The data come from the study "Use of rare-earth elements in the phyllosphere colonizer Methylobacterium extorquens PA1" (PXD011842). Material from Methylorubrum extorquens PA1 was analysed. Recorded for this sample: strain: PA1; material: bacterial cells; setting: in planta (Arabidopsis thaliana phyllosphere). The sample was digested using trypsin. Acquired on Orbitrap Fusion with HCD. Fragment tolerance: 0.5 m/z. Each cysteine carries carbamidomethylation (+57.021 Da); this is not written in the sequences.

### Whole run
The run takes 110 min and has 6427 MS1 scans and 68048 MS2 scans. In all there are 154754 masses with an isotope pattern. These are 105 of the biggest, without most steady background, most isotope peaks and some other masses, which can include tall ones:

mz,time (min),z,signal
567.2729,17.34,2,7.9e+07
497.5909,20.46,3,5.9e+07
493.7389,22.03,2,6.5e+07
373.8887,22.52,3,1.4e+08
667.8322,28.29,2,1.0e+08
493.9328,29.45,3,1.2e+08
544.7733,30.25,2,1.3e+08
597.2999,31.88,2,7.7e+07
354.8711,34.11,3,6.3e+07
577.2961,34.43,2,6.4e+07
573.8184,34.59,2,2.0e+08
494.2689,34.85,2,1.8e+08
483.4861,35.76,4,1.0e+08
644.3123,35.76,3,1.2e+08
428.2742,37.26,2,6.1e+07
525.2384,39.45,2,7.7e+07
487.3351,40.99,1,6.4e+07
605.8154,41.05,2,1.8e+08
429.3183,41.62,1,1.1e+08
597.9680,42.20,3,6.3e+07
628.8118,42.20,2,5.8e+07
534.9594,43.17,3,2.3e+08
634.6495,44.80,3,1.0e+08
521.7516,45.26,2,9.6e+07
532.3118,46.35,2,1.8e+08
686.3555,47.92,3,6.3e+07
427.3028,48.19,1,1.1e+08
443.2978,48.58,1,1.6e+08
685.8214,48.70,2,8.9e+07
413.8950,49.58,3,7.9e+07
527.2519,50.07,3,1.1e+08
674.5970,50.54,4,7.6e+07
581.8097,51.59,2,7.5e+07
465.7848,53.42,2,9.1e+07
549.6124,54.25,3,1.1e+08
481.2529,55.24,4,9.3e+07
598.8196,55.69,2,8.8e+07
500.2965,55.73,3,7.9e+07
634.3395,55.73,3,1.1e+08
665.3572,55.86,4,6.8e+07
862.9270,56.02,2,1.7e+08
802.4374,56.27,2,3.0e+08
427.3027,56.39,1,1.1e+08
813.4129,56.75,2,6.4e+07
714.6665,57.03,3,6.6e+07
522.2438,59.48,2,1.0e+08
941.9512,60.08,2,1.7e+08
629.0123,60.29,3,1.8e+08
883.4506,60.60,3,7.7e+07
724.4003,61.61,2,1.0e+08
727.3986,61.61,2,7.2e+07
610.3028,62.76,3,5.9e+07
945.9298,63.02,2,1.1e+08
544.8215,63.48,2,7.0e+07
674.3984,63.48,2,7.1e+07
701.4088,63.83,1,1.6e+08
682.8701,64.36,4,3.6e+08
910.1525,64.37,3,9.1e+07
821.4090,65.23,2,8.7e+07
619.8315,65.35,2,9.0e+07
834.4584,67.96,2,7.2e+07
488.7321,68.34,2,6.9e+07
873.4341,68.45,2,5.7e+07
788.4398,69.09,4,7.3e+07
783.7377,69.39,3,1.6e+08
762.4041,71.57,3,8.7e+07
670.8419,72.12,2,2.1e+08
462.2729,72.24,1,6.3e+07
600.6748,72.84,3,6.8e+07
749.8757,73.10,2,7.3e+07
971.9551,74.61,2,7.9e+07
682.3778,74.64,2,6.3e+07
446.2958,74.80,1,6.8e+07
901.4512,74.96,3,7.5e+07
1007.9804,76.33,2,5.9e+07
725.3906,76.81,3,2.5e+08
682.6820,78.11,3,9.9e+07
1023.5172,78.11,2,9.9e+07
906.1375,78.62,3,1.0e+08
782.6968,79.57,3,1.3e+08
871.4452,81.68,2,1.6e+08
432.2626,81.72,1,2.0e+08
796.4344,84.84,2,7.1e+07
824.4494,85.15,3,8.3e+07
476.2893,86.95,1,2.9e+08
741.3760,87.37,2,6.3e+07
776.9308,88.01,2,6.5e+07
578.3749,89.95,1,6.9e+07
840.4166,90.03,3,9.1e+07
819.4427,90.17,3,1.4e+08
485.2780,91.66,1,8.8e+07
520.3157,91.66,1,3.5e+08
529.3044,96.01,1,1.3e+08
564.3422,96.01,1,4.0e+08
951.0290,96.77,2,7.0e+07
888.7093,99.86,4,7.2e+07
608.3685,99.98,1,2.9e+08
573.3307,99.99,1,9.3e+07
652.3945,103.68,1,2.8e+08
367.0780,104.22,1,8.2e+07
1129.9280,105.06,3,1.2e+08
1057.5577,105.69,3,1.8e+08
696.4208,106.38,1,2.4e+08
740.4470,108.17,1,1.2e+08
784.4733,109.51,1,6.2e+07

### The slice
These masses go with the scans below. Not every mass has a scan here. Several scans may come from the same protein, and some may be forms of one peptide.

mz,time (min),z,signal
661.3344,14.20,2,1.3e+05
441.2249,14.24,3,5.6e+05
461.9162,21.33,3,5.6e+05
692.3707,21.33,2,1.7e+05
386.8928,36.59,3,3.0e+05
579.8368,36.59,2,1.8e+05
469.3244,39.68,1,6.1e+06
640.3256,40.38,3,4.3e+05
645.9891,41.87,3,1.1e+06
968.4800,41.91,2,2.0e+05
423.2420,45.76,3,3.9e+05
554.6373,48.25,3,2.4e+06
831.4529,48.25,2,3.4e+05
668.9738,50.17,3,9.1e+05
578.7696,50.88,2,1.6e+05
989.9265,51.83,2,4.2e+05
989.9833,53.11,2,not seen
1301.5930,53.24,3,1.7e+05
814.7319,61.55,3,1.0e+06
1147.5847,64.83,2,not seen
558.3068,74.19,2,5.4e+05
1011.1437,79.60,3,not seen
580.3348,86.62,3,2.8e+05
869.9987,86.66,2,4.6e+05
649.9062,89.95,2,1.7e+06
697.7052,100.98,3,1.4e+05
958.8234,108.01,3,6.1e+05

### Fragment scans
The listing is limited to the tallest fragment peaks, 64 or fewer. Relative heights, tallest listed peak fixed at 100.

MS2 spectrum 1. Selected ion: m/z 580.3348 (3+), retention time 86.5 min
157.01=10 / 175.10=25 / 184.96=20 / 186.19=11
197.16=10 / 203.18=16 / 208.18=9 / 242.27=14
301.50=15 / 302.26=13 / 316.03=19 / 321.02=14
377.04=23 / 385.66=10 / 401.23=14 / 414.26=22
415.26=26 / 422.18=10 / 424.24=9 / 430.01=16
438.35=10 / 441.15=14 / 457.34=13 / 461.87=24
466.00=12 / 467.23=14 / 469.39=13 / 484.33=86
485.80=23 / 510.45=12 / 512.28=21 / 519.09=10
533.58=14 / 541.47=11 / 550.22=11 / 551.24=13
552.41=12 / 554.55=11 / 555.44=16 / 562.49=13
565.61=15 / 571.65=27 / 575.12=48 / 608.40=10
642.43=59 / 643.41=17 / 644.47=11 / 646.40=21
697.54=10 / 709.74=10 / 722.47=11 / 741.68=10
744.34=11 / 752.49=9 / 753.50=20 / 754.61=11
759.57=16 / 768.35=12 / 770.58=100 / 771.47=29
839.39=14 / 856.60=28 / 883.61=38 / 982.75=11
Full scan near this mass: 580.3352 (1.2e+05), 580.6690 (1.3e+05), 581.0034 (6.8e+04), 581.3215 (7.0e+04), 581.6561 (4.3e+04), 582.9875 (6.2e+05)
Rank 1: MAIVLDNVIQSAPVIR (very strong)
Peak annotations:
175.10: y1 or a2
203.18: b2
415.26: b4
484.33: y4
555.44: y5
642.43: y6
752.49: y7-H2O
753.50: y7-NH3
754.61: y7-NH3 M+1
770.58: y7
771.47: y7 M+1
856.60: b8
883.61: y8
982.75: y9

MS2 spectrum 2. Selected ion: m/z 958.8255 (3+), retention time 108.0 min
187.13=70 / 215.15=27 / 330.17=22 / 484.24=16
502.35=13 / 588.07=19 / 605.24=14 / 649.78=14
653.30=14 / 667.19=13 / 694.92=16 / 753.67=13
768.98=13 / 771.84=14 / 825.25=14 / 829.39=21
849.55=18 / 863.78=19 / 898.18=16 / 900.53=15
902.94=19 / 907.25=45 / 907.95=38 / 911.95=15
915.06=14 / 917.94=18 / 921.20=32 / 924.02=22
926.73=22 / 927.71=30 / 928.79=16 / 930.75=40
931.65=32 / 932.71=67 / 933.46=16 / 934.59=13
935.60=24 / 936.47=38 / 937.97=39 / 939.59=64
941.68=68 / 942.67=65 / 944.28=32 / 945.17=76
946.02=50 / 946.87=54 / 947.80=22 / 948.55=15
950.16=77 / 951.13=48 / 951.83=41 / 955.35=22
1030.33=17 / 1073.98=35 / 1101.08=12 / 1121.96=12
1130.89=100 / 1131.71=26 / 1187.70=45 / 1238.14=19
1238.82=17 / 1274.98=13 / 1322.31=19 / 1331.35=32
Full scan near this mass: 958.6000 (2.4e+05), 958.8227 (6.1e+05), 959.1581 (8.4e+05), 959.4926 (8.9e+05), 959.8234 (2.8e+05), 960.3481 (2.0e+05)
Rank 1: TLDATLNSFVFELTGSTEEIDRFIR (strong)
Peak annotations:
187.13: a2
215.15: b2
330.17: b3
484.24: b5-H2O
502.35: b5
605.24: y15 3+ or b11 2+
768.98: y13 2+
898.18: y15-H2O 2+
907.25: y15 2+
1030.33: y17 2+
1073.98: y18 2+
1130.89: y19 2+

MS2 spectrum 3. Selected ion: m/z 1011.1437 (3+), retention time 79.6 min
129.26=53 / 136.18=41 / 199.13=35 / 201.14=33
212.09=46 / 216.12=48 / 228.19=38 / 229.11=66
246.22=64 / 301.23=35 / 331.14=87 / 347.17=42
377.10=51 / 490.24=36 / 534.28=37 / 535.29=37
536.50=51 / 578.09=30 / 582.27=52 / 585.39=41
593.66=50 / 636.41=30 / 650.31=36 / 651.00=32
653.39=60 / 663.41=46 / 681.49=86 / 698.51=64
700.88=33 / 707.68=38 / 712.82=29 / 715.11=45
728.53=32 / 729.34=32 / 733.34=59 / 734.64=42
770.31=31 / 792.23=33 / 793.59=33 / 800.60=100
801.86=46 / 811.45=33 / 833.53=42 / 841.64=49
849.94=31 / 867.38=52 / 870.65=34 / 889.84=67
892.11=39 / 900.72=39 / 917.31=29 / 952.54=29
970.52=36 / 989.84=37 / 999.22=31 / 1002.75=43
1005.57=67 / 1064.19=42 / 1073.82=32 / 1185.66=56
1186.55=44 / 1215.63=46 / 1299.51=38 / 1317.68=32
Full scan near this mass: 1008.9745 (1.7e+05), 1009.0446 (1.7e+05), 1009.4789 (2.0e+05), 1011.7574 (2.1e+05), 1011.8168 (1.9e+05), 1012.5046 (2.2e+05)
Rank 1: no peptide assigned

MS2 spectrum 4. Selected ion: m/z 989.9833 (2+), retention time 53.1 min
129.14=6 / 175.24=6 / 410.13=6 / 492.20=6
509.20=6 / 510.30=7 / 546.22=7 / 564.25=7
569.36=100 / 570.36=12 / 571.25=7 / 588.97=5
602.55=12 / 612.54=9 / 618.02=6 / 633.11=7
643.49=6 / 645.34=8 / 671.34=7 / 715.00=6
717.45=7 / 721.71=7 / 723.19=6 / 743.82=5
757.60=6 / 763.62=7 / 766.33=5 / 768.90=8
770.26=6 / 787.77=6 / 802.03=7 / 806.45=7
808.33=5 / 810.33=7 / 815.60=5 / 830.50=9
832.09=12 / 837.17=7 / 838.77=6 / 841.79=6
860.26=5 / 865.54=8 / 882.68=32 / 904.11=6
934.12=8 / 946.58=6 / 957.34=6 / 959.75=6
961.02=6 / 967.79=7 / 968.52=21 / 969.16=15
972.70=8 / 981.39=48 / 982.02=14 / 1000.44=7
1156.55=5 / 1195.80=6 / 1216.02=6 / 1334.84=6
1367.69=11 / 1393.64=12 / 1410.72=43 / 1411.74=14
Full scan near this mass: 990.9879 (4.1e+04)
Rank 1: [+43.0058]-GDGSADVVQIRPGDPAPER (very weak)
Peak annotations:
175.24: y1
546.22: b6
569.36: y5
570.36: y5 M+1
645.34: b7
717.45: y13 2+
882.68: y17 2+
968.52: b10-NH3
981.39: p-H2O 2+
1334.84: y12
1393.64: b14-NH3
1410.72: b14
1411.74: b14 M+1

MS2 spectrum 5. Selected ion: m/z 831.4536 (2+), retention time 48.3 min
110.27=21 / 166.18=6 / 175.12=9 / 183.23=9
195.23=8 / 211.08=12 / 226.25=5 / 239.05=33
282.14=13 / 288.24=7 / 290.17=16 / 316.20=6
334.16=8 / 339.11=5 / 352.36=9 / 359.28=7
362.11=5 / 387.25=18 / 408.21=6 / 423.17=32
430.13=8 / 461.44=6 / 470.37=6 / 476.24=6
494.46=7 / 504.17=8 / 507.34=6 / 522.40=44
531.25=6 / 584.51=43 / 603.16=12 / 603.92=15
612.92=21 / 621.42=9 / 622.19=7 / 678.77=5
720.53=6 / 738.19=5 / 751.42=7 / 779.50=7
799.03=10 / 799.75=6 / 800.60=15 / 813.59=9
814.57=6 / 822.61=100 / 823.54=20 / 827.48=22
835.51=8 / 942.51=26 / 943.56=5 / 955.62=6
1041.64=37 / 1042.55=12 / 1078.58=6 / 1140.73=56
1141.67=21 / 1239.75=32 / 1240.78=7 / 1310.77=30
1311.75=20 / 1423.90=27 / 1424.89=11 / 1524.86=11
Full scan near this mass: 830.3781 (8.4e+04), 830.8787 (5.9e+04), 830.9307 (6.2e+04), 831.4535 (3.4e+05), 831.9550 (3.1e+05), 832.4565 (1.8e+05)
Rank 1: HTLAVVVDNEPGALAR (very strong)
Peak annotations:
175.12: y1
211.08: a2
239.05: b2
334.16: b3-H2O
352.36: b3
359.28: y3
423.17: b4
470.37: y5-NH3
494.46: a5
522.40: b5
584.51: y6
621.42: b6
720.53: b7
822.61: p-H2O 2+
827.48: y8
835.51: b8
942.51: y9
943.56: y9 M+1
1041.64: y10
1042.55: y10 M+1
1078.58: b10
1140.73: y11
1141.67: y11 M+1
1239.75: y12
1240.78: y12 M+1
1310.77: y13
1311.75: y13 M+1
1423.90: y14
1424.89: y14 M+1
1524.86: y15

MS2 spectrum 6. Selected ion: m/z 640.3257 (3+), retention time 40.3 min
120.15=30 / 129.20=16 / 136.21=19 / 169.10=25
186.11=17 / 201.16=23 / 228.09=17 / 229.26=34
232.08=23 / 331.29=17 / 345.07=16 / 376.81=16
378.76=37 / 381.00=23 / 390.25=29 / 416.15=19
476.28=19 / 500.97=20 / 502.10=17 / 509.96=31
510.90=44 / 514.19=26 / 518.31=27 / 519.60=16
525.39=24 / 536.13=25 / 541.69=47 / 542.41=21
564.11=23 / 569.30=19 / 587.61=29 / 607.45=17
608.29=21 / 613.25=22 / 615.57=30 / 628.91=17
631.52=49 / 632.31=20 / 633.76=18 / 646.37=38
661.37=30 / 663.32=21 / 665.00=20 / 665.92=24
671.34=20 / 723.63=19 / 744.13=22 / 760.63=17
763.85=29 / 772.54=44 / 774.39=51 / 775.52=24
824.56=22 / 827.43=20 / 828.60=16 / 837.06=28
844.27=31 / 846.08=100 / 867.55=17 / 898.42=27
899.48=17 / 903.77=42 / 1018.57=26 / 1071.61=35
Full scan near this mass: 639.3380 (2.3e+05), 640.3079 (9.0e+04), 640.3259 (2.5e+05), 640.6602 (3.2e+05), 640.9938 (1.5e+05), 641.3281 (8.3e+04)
Rank 1: IDFGGTKEPSIQQQGASR (very strong)
Peak annotations:
120.15: imm F
201.16: a2
229.26: b2
390.25: y4
518.31: y5
646.37: y6
665.00: y12 2+
744.13: y14 2+
772.54: y15 2+
774.39: y7
775.52: y7 M+1
846.08: y16 2+
903.77: y17 2+
1071.61: y10

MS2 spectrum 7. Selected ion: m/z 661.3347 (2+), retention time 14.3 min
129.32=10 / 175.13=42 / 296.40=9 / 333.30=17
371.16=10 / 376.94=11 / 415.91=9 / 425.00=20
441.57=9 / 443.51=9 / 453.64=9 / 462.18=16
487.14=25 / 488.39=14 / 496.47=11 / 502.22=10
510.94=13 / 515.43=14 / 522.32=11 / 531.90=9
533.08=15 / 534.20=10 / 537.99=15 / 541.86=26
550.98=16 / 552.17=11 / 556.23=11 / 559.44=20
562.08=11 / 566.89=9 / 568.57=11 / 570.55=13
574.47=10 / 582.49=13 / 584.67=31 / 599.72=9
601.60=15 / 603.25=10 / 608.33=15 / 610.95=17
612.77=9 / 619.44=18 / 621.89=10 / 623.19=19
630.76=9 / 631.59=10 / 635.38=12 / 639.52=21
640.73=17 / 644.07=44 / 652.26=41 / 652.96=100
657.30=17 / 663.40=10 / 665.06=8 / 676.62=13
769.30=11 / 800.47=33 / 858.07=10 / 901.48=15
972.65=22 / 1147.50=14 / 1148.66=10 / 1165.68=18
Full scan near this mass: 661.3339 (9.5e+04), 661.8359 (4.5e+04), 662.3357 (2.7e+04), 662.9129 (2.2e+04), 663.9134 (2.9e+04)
Rank 1: FGQATSENVGRR (strong)
Peak annotations:
175.13: y1
333.30: b3
488.39: b5-NH3
559.44: y10 2+
574.47: b6-H2O or b11 2+
601.60: y5
652.26: p-H2O 2+
800.47: y7-NH3
901.48: y8-NH3
1147.50: b11
1148.66: b11 M+1

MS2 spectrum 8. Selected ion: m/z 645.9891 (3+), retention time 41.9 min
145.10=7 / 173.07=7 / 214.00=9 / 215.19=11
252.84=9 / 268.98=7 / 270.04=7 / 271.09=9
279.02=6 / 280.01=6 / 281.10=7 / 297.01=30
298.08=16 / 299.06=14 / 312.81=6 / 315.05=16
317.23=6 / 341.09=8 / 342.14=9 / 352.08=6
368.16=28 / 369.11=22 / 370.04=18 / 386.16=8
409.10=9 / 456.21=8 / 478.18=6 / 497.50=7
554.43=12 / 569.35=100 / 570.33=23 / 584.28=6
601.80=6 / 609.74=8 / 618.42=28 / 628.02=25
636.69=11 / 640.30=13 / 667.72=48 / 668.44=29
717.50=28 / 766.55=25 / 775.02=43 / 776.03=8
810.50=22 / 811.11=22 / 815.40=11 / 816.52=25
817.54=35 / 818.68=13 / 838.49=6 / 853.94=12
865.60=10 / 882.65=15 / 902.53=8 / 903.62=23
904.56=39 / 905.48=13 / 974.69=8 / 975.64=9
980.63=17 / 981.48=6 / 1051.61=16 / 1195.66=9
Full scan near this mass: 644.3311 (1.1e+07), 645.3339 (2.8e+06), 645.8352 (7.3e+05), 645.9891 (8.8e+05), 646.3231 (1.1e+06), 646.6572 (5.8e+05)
Rank 1: GDGSADVVQIRPGDPAPER (very strong)
Peak annotations:
145.10: a2
173.07: b2
317.23: b4
554.43: y10 2+
569.35: y5
570.33: y5 M+1
584.28: b7-H2O
640.30: p-H2O 3+
667.72: y12 2+
717.50: y13 2+
775.02: y14 2+
810.50: y15 2+
838.49: y8
853.94: y16 2+
882.65: y17 2+
1195.66: b12

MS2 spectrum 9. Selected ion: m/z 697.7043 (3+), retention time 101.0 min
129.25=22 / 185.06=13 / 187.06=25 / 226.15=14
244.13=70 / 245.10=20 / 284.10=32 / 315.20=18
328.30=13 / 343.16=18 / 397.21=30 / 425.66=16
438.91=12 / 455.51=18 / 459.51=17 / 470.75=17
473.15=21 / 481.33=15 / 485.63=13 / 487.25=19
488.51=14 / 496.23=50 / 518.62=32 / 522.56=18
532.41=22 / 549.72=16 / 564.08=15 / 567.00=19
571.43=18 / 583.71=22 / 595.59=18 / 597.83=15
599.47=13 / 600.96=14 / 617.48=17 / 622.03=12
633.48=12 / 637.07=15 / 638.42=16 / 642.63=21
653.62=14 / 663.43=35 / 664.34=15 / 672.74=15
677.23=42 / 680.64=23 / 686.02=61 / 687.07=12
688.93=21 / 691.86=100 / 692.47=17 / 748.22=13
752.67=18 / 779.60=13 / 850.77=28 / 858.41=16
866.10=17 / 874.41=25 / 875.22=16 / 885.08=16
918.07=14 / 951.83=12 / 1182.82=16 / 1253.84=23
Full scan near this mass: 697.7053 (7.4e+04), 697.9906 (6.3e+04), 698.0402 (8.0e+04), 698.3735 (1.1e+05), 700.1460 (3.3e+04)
Rank 1: DAGVPDALVANAFAAIVPHSR (very strong)
Peak annotations:
187.06: b2
226.15: b3-H2O
244.13: b3
315.20: a4
343.16: b4
455.51: b10 2+
496.23: y4
595.59: y5
677.23: y13 2+
691.86: p-H2O 3+
692.47: b15 2+
779.60: y7
850.77: y8
1182.82: y11
1253.84: y12

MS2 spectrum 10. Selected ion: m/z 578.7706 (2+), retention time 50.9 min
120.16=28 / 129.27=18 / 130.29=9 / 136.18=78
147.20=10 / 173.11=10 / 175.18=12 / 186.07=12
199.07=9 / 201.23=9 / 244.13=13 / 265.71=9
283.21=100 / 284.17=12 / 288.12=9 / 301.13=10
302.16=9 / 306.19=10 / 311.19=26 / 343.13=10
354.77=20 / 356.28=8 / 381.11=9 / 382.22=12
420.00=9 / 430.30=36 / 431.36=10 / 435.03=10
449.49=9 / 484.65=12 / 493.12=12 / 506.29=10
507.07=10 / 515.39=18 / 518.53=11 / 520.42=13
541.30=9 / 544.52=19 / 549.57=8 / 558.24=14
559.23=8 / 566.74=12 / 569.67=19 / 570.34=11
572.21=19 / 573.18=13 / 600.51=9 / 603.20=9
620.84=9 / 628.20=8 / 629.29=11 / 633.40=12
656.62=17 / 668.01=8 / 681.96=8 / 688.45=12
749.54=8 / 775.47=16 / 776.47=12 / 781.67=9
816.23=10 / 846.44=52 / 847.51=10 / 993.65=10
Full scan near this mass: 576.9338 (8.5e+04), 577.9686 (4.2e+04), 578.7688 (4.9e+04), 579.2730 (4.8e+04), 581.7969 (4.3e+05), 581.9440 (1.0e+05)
Rank 1: YFASEEPWK (very strong)
Peak annotations:
120.16: imm F
147.20: y1
283.21: a2
311.19: b2
382.22: b3
430.30: y3
431.36: y3 M+1
541.30: y4-H2O
688.45: y5
775.47: y6
846.44: y7
847.51: y7 M+1
993.65: y8

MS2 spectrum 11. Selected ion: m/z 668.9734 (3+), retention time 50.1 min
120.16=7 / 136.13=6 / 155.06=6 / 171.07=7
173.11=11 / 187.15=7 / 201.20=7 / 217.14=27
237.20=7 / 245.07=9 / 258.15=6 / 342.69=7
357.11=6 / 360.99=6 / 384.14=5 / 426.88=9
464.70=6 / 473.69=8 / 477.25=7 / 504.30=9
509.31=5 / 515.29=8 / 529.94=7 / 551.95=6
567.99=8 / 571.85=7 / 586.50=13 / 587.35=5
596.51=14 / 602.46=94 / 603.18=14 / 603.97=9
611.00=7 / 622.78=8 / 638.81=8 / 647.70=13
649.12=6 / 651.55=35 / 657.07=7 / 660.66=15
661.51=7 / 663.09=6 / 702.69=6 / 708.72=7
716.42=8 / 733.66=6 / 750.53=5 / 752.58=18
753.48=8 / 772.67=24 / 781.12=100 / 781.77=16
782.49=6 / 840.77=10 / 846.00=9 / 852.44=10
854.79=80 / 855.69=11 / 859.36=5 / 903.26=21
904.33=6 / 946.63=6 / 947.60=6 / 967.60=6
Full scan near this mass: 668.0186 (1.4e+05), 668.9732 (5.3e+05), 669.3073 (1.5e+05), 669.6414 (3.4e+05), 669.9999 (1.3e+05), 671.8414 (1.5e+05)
Rank 1: EAPFGSDGNYDHEAIINR (very strong)
Peak annotations:
120.16: imm F
136.13: imm Y
173.11: a2
201.20: b2
426.88: y7 2+
515.29: y4
586.50: y5
587.35: y5 M+1
602.46: y16 3+
622.78: y10 2+
651.55: y11 2+
752.58: y13 2+
781.12: y14 2+
852.44: y7
854.79: y15 2+
903.26: y16 2+
967.60: y8

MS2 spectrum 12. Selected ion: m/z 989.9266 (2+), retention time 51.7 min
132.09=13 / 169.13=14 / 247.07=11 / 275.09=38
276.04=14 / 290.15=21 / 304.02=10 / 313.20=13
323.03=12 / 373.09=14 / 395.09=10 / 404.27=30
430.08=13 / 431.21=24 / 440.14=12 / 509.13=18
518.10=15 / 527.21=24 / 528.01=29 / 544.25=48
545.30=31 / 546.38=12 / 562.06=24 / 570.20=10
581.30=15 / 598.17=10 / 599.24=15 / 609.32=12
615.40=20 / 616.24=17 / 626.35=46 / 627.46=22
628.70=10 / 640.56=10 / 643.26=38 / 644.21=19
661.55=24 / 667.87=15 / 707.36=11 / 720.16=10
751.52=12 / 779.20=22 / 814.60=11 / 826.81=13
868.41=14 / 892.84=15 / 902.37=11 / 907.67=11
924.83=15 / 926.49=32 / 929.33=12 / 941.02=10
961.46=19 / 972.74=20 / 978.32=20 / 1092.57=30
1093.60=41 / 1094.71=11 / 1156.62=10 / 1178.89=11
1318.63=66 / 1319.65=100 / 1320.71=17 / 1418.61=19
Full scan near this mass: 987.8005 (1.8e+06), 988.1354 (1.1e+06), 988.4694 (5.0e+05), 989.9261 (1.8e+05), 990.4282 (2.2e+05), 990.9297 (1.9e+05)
Rank 1: NCEGTVPEPGAFTEADER (strong)
Peak annotations:
247.07: a2
275.09: b2
304.02: y2
404.27: b3
544.25: b5-H2O
562.06: b5
643.26: b6-H2O
661.55: b6
720.16: y6
1092.57: y10
1318.63: y12

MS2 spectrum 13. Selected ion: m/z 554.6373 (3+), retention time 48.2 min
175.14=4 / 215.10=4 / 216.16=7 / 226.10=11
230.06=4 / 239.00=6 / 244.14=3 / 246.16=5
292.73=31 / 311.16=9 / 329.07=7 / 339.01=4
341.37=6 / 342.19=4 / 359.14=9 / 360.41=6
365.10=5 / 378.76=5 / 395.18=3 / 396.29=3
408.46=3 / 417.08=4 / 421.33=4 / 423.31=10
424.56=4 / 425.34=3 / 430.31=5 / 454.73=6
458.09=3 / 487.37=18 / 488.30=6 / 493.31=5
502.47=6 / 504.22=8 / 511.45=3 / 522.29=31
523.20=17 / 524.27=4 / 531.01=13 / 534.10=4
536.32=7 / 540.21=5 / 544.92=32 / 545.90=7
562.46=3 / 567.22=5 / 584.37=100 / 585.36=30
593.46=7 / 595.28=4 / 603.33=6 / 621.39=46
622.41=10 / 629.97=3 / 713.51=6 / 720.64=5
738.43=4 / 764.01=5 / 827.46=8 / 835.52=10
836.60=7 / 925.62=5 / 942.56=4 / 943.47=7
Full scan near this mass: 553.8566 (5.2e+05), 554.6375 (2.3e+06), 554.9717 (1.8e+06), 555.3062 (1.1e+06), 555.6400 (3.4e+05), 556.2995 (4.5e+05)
Same neutral mass as scan 5, in a different charge state and at about the same time. Recurring here: that scan's b5, b6, b8, y1, y3, y6, y8 and y9.
Rank 1: HTLAVVVDNEPGALAR (very strong)
Peak annotations:
175.14: y1
246.16: y2
292.73: y6 2+
311.16: b6 2+
359.14: y3
423.31: b4
430.31: y4
487.37: y5
488.30: y5 M+1
504.22: b5-H2O
522.29: b5
531.01: b10-H2O 2+
584.37: y6
585.36: y6 M+1
621.39: b6
622.41: b6 M+1
713.51: y7
827.46: y8
835.52: b8
942.56: y9

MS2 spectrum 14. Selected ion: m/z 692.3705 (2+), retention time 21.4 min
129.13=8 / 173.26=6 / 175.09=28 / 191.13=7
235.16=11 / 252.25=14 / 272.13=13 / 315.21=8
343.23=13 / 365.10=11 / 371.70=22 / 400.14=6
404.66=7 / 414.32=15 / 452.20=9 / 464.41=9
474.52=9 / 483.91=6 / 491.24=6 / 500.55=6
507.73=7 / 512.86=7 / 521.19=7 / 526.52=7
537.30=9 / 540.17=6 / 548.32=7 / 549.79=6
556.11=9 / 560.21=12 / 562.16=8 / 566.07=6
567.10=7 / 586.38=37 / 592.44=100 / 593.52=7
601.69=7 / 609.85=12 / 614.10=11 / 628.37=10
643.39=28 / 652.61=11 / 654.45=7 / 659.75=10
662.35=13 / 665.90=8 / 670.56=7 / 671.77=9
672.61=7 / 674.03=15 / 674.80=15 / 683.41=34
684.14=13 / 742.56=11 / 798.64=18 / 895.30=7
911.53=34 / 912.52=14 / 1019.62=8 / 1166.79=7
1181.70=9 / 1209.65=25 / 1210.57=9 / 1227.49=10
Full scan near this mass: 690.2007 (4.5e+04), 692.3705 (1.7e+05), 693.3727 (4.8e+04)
Rank 1: AEAALGERPSGAVR (very strong)
Peak annotations:
173.26: a2
175.09: y1
272.13: b3
315.21: a4
343.23: b4
371.70: y7 2+
586.38: y6
592.44: y12 2+
683.41: p-H2O 2+
742.56: y7
911.53: y9-NH3
912.52: y9-NH3 M+1
1166.79: y12-NH3
1181.70: a13
1209.65: b13
1210.57: b13 M+1

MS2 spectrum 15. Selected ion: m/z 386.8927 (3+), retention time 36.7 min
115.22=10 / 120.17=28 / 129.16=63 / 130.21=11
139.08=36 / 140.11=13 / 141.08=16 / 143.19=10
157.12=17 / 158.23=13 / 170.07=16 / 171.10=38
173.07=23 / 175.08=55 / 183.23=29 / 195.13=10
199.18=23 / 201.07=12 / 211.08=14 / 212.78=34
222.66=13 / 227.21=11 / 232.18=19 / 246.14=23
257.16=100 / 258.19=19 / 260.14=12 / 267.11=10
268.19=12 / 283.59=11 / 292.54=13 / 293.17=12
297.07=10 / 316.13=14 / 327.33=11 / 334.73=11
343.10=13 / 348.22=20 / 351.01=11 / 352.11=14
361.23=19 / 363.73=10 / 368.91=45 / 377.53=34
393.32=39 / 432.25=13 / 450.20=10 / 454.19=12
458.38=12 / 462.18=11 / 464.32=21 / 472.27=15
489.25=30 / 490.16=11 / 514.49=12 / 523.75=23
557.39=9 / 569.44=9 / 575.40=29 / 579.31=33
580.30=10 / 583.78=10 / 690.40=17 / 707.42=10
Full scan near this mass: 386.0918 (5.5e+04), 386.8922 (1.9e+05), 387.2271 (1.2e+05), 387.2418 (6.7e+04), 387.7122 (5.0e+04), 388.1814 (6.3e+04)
Rank 1: IKPIQDAFAR (very strong)
Peak annotations:
120.17: imm F
157.12: y1-H2O
175.08: y1
246.14: y2
348.22: b6 2+
393.32: y3
464.32: y4
579.31: y5
580.30: y5 M+1
707.42: y6

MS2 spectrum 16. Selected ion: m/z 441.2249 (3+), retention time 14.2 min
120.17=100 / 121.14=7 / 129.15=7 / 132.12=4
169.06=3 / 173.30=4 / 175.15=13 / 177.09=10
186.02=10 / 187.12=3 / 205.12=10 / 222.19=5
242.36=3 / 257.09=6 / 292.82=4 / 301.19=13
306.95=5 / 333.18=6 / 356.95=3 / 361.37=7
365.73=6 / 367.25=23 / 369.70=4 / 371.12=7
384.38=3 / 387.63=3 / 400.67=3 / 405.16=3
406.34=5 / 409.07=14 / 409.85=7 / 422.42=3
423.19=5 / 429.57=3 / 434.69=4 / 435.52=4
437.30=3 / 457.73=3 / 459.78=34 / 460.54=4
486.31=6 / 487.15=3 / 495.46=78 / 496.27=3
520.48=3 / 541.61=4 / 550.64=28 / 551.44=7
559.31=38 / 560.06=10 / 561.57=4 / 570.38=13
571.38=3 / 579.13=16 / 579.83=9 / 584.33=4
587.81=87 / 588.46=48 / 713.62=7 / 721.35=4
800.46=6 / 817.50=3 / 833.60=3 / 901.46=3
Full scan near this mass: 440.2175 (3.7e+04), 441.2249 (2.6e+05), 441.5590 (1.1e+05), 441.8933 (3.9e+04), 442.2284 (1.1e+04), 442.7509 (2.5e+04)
The same neutral mass as scan 7, at another charge and at about the same time. Recurring here: that scan's b3, y1 and y10 2+.
Rank 1: FGQATSENVGRR (very strong)
Peak annotations:
120.17: imm F
175.15: y1
177.09: a2
205.12: b2
301.19: y5 2+ or y8-H2O 3+
333.18: b3
365.73: y6 2+
409.07: y7 2+ or b8-H2O 2+
459.78: y8 2+
495.46: y9 2+
550.64: y10-H2O 2+ or y10-NH3 2+
559.31: y10 2+
579.13: y11-H2O 2+ or y11-NH3 2+
587.81: y11 2+
721.35: b7
817.50: y7

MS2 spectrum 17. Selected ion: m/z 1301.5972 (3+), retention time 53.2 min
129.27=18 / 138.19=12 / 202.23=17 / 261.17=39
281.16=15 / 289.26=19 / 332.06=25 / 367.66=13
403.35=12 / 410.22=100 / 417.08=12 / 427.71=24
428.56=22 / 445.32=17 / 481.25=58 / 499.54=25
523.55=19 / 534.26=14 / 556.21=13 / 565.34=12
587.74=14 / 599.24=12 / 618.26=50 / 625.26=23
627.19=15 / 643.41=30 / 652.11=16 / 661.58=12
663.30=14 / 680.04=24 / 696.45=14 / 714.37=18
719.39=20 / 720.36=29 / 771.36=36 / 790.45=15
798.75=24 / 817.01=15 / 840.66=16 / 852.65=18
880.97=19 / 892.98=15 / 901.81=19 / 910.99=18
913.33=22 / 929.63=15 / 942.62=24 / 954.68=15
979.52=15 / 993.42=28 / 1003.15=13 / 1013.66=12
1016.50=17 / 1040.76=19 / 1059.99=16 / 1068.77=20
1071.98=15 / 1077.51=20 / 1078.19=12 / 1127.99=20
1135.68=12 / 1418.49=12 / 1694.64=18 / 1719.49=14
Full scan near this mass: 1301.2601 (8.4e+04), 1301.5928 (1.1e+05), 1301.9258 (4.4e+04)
Rank 1: unassigned

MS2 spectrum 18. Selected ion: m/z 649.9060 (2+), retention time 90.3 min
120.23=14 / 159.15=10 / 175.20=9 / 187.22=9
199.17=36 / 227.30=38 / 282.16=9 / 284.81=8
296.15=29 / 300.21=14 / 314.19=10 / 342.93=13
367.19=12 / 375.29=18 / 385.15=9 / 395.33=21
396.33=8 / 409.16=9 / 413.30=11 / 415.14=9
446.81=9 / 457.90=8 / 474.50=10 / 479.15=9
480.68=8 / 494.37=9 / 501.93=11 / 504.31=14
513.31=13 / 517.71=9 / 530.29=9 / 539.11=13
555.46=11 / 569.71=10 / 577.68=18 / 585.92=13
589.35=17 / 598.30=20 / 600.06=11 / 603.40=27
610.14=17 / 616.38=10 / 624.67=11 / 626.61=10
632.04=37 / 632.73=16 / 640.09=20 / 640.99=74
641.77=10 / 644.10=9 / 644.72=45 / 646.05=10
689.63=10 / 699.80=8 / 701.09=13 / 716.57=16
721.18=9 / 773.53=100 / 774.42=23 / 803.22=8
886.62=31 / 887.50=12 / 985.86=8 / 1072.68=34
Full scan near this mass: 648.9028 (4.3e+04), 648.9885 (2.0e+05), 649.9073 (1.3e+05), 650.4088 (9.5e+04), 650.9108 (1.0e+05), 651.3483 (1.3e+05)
Rank 1: LLSVIGLVEISR (very strong)
Peak annotations:
175.20: y1
199.17: a2
227.30: b2
314.19: b3
375.29: y3
395.33: b4-H2O
396.33: b4-H2O M+1
413.30: b4
504.31: y4
555.46: a6
603.40: y5
640.99: p-H2O 2+
716.57: y6
773.53: y7
774.42: y7 M+1
886.62: y8
887.50: y8 M+1
985.86: y9
1072.68: y10

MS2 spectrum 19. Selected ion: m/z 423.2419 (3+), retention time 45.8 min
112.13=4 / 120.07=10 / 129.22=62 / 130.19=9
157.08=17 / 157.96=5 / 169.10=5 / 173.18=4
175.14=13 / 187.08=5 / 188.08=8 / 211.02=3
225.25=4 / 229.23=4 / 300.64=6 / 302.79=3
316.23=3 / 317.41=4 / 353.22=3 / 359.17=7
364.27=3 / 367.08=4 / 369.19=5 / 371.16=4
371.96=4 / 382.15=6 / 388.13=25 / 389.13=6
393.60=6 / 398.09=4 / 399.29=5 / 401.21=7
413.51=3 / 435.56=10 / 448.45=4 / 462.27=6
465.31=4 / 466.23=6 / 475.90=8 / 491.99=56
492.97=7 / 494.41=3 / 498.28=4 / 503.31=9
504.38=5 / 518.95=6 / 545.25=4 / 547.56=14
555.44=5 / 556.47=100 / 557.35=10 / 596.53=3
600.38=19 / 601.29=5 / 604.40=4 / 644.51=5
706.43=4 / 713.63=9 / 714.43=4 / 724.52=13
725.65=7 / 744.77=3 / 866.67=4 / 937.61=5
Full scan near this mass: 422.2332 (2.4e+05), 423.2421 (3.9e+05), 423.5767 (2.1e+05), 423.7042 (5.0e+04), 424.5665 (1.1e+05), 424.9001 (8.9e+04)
Rank 1: GVELRIPDAAAR (very strong)
Peak annotations:
129.22: a2
157.08: b2
175.14: y1
300.64: y6 2+
388.13: y4
389.13: y4 M+1
399.29: b4
435.56: y8 2+
491.99: y9 2+
503.31: y5
547.56: b11 2+ or y10-H2O 2+
555.44: b5
556.47: y10 2+
600.38: y6
601.29: y6 M+1

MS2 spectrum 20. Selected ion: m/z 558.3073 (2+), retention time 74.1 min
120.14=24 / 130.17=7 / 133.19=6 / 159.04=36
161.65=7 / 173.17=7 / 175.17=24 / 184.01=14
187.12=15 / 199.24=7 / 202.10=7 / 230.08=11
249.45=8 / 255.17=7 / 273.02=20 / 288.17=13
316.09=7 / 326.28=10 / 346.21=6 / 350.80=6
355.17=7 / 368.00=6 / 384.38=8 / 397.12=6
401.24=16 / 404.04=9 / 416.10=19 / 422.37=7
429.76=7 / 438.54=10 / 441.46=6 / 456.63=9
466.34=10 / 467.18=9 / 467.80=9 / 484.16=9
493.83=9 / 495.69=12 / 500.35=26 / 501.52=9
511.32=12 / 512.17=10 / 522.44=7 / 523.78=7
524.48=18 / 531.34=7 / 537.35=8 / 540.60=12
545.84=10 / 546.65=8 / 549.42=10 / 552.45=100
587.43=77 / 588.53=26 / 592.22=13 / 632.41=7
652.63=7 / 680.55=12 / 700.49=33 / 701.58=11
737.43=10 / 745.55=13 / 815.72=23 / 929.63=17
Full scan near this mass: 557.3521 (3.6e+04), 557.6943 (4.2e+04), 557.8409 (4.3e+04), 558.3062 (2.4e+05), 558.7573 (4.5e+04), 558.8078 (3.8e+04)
Rank 1: DANDLSVLLR (very strong)
Peak annotations:
159.04: a2
175.17: y1
187.12: b2
288.17: y2
350.80: y6 2+
401.24: y3
416.10: b4
500.35: y4
501.52: y4 M+1
511.32: b5-H2O
549.42: p-H2O 2+
587.43: y5
588.53: y5 M+1
700.49: y6
701.58: y6 M+1
929.63: y8

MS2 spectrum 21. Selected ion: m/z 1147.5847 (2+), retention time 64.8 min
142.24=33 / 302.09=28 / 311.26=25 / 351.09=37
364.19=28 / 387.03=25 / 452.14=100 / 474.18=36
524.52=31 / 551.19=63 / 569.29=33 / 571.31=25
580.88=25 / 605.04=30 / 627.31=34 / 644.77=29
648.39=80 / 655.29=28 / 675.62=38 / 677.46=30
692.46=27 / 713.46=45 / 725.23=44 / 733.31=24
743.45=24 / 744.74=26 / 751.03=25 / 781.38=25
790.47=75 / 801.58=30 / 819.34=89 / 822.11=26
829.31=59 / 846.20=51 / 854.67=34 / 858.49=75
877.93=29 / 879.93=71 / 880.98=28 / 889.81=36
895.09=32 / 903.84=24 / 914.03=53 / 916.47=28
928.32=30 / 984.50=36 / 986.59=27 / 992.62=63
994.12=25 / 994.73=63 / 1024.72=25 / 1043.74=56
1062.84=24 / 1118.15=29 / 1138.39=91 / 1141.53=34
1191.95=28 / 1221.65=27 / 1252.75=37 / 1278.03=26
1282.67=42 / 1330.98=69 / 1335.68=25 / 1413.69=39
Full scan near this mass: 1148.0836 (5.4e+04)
Rank 1: AETVSVYLTDGDGKPLPAEGFK (strong)
Peak annotations:
302.09: b3
351.09: y3
551.19: y5
569.29: b6-H2O
648.39: y6
743.45: y7-H2O
854.67: y16 2+
858.49: y8
986.59: y9
1043.74: y10
1138.39: p-H2O 2+
1330.98: y13

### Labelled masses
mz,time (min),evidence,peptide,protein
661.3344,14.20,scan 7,FGQATSENVGRR,secD
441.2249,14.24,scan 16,FGQATSENVGRR,secD
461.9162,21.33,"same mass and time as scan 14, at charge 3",AEAALGERPSGAVR,Uncharacterized protein (A0A2N9AQB6)
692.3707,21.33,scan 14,AEAALGERPSGAVR,Uncharacterized protein (A0A2N9AQB6)
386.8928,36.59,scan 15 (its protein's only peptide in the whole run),IKPIQDAFAR,Transcription factor (A0A1S1P8P6) (rests on one peptide)
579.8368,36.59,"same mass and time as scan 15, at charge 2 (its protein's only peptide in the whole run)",IKPIQDAFAR,Transcription factor (A0A1S1P8P6) (rests on one peptide)
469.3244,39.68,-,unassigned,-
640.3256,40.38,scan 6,IDFGGTKEPSIQQQGASR,secD
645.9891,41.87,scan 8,GDGSADVVQIRPGDPAPER,Ribonuclease D (A0AAX3W990)
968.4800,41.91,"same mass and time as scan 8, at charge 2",GDGSADVVQIRPGDPAPER,Ribonuclease D (A0AAX3W990)
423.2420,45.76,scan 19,GVELRIPDAAAR,secD
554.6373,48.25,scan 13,HTLAVVVDNEPGALAR,ilvN
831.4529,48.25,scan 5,HTLAVVVDNEPGALAR,ilvN
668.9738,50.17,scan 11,EAPFGSDGNYDHEAIINR,metG
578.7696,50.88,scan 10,YFASEEPWK,metG
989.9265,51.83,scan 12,NCEGTVPEPGAFTEADER,metG
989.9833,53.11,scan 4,[+43.0058]-GDGSADVVQIRPGDPAPER (only a guess),"Ribonuclease D (A0AAX3W990), if the peptide is right"
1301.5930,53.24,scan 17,unassigned,-
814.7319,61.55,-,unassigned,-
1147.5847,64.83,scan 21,AETVSVYLTDGDGKPLPAEGFK,Uncharacterized protein (A0A2N9AQB6)
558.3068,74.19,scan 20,DANDLSVLLR,secD
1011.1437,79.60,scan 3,unassigned,-
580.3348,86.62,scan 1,MAIVLDNVIQSAPVIR,secD
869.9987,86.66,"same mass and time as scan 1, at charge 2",MAIVLDNVIQSAPVIR,secD
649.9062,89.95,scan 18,LLSVIGLVEISR,ilvN
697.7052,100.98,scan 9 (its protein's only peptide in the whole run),DAGVPDALVANAFAAIVPHSR,NUDIX hydrolase (A0AAX3W9K4) (rests on one peptide)
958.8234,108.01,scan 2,TLDATLNSFVFELTGSTEEIDRFIR,ilvN

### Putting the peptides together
- Scans 1, 6, 7, 16, 19 and 20: 5 peptides of Protein translocase subunit SecD (secD, A0A1S1P3C0, Methylorubrum extorquens). These scans cover residues 107-118, 181-198, 289-316 and 334-343 of its 532 residues.
- Scans 2, 5, 13 and 18: 3 peptides of Acetolactate synthase small subunit (ilvN, A0A1S1P219, Methylorubrum extorquens). These scans cover residues 20-35 and 131-167 of its 180 residues.
- Scans 10, 11 and 12: 3 peptides of Methionine--tRNA ligase (metG, A0A2N9AL13, Methylorubrum extorquens). These scans cover residues 336-353, 376-393 and 431-439 of its 522 residues.
- Scans 14 and 21: 2 peptides of Uncharacterized protein (TK0001_2953, A0A2N9AQB6, Methylorubrum extorquens). These scans cover residues 50-71 and 98-111 of its 125 residues.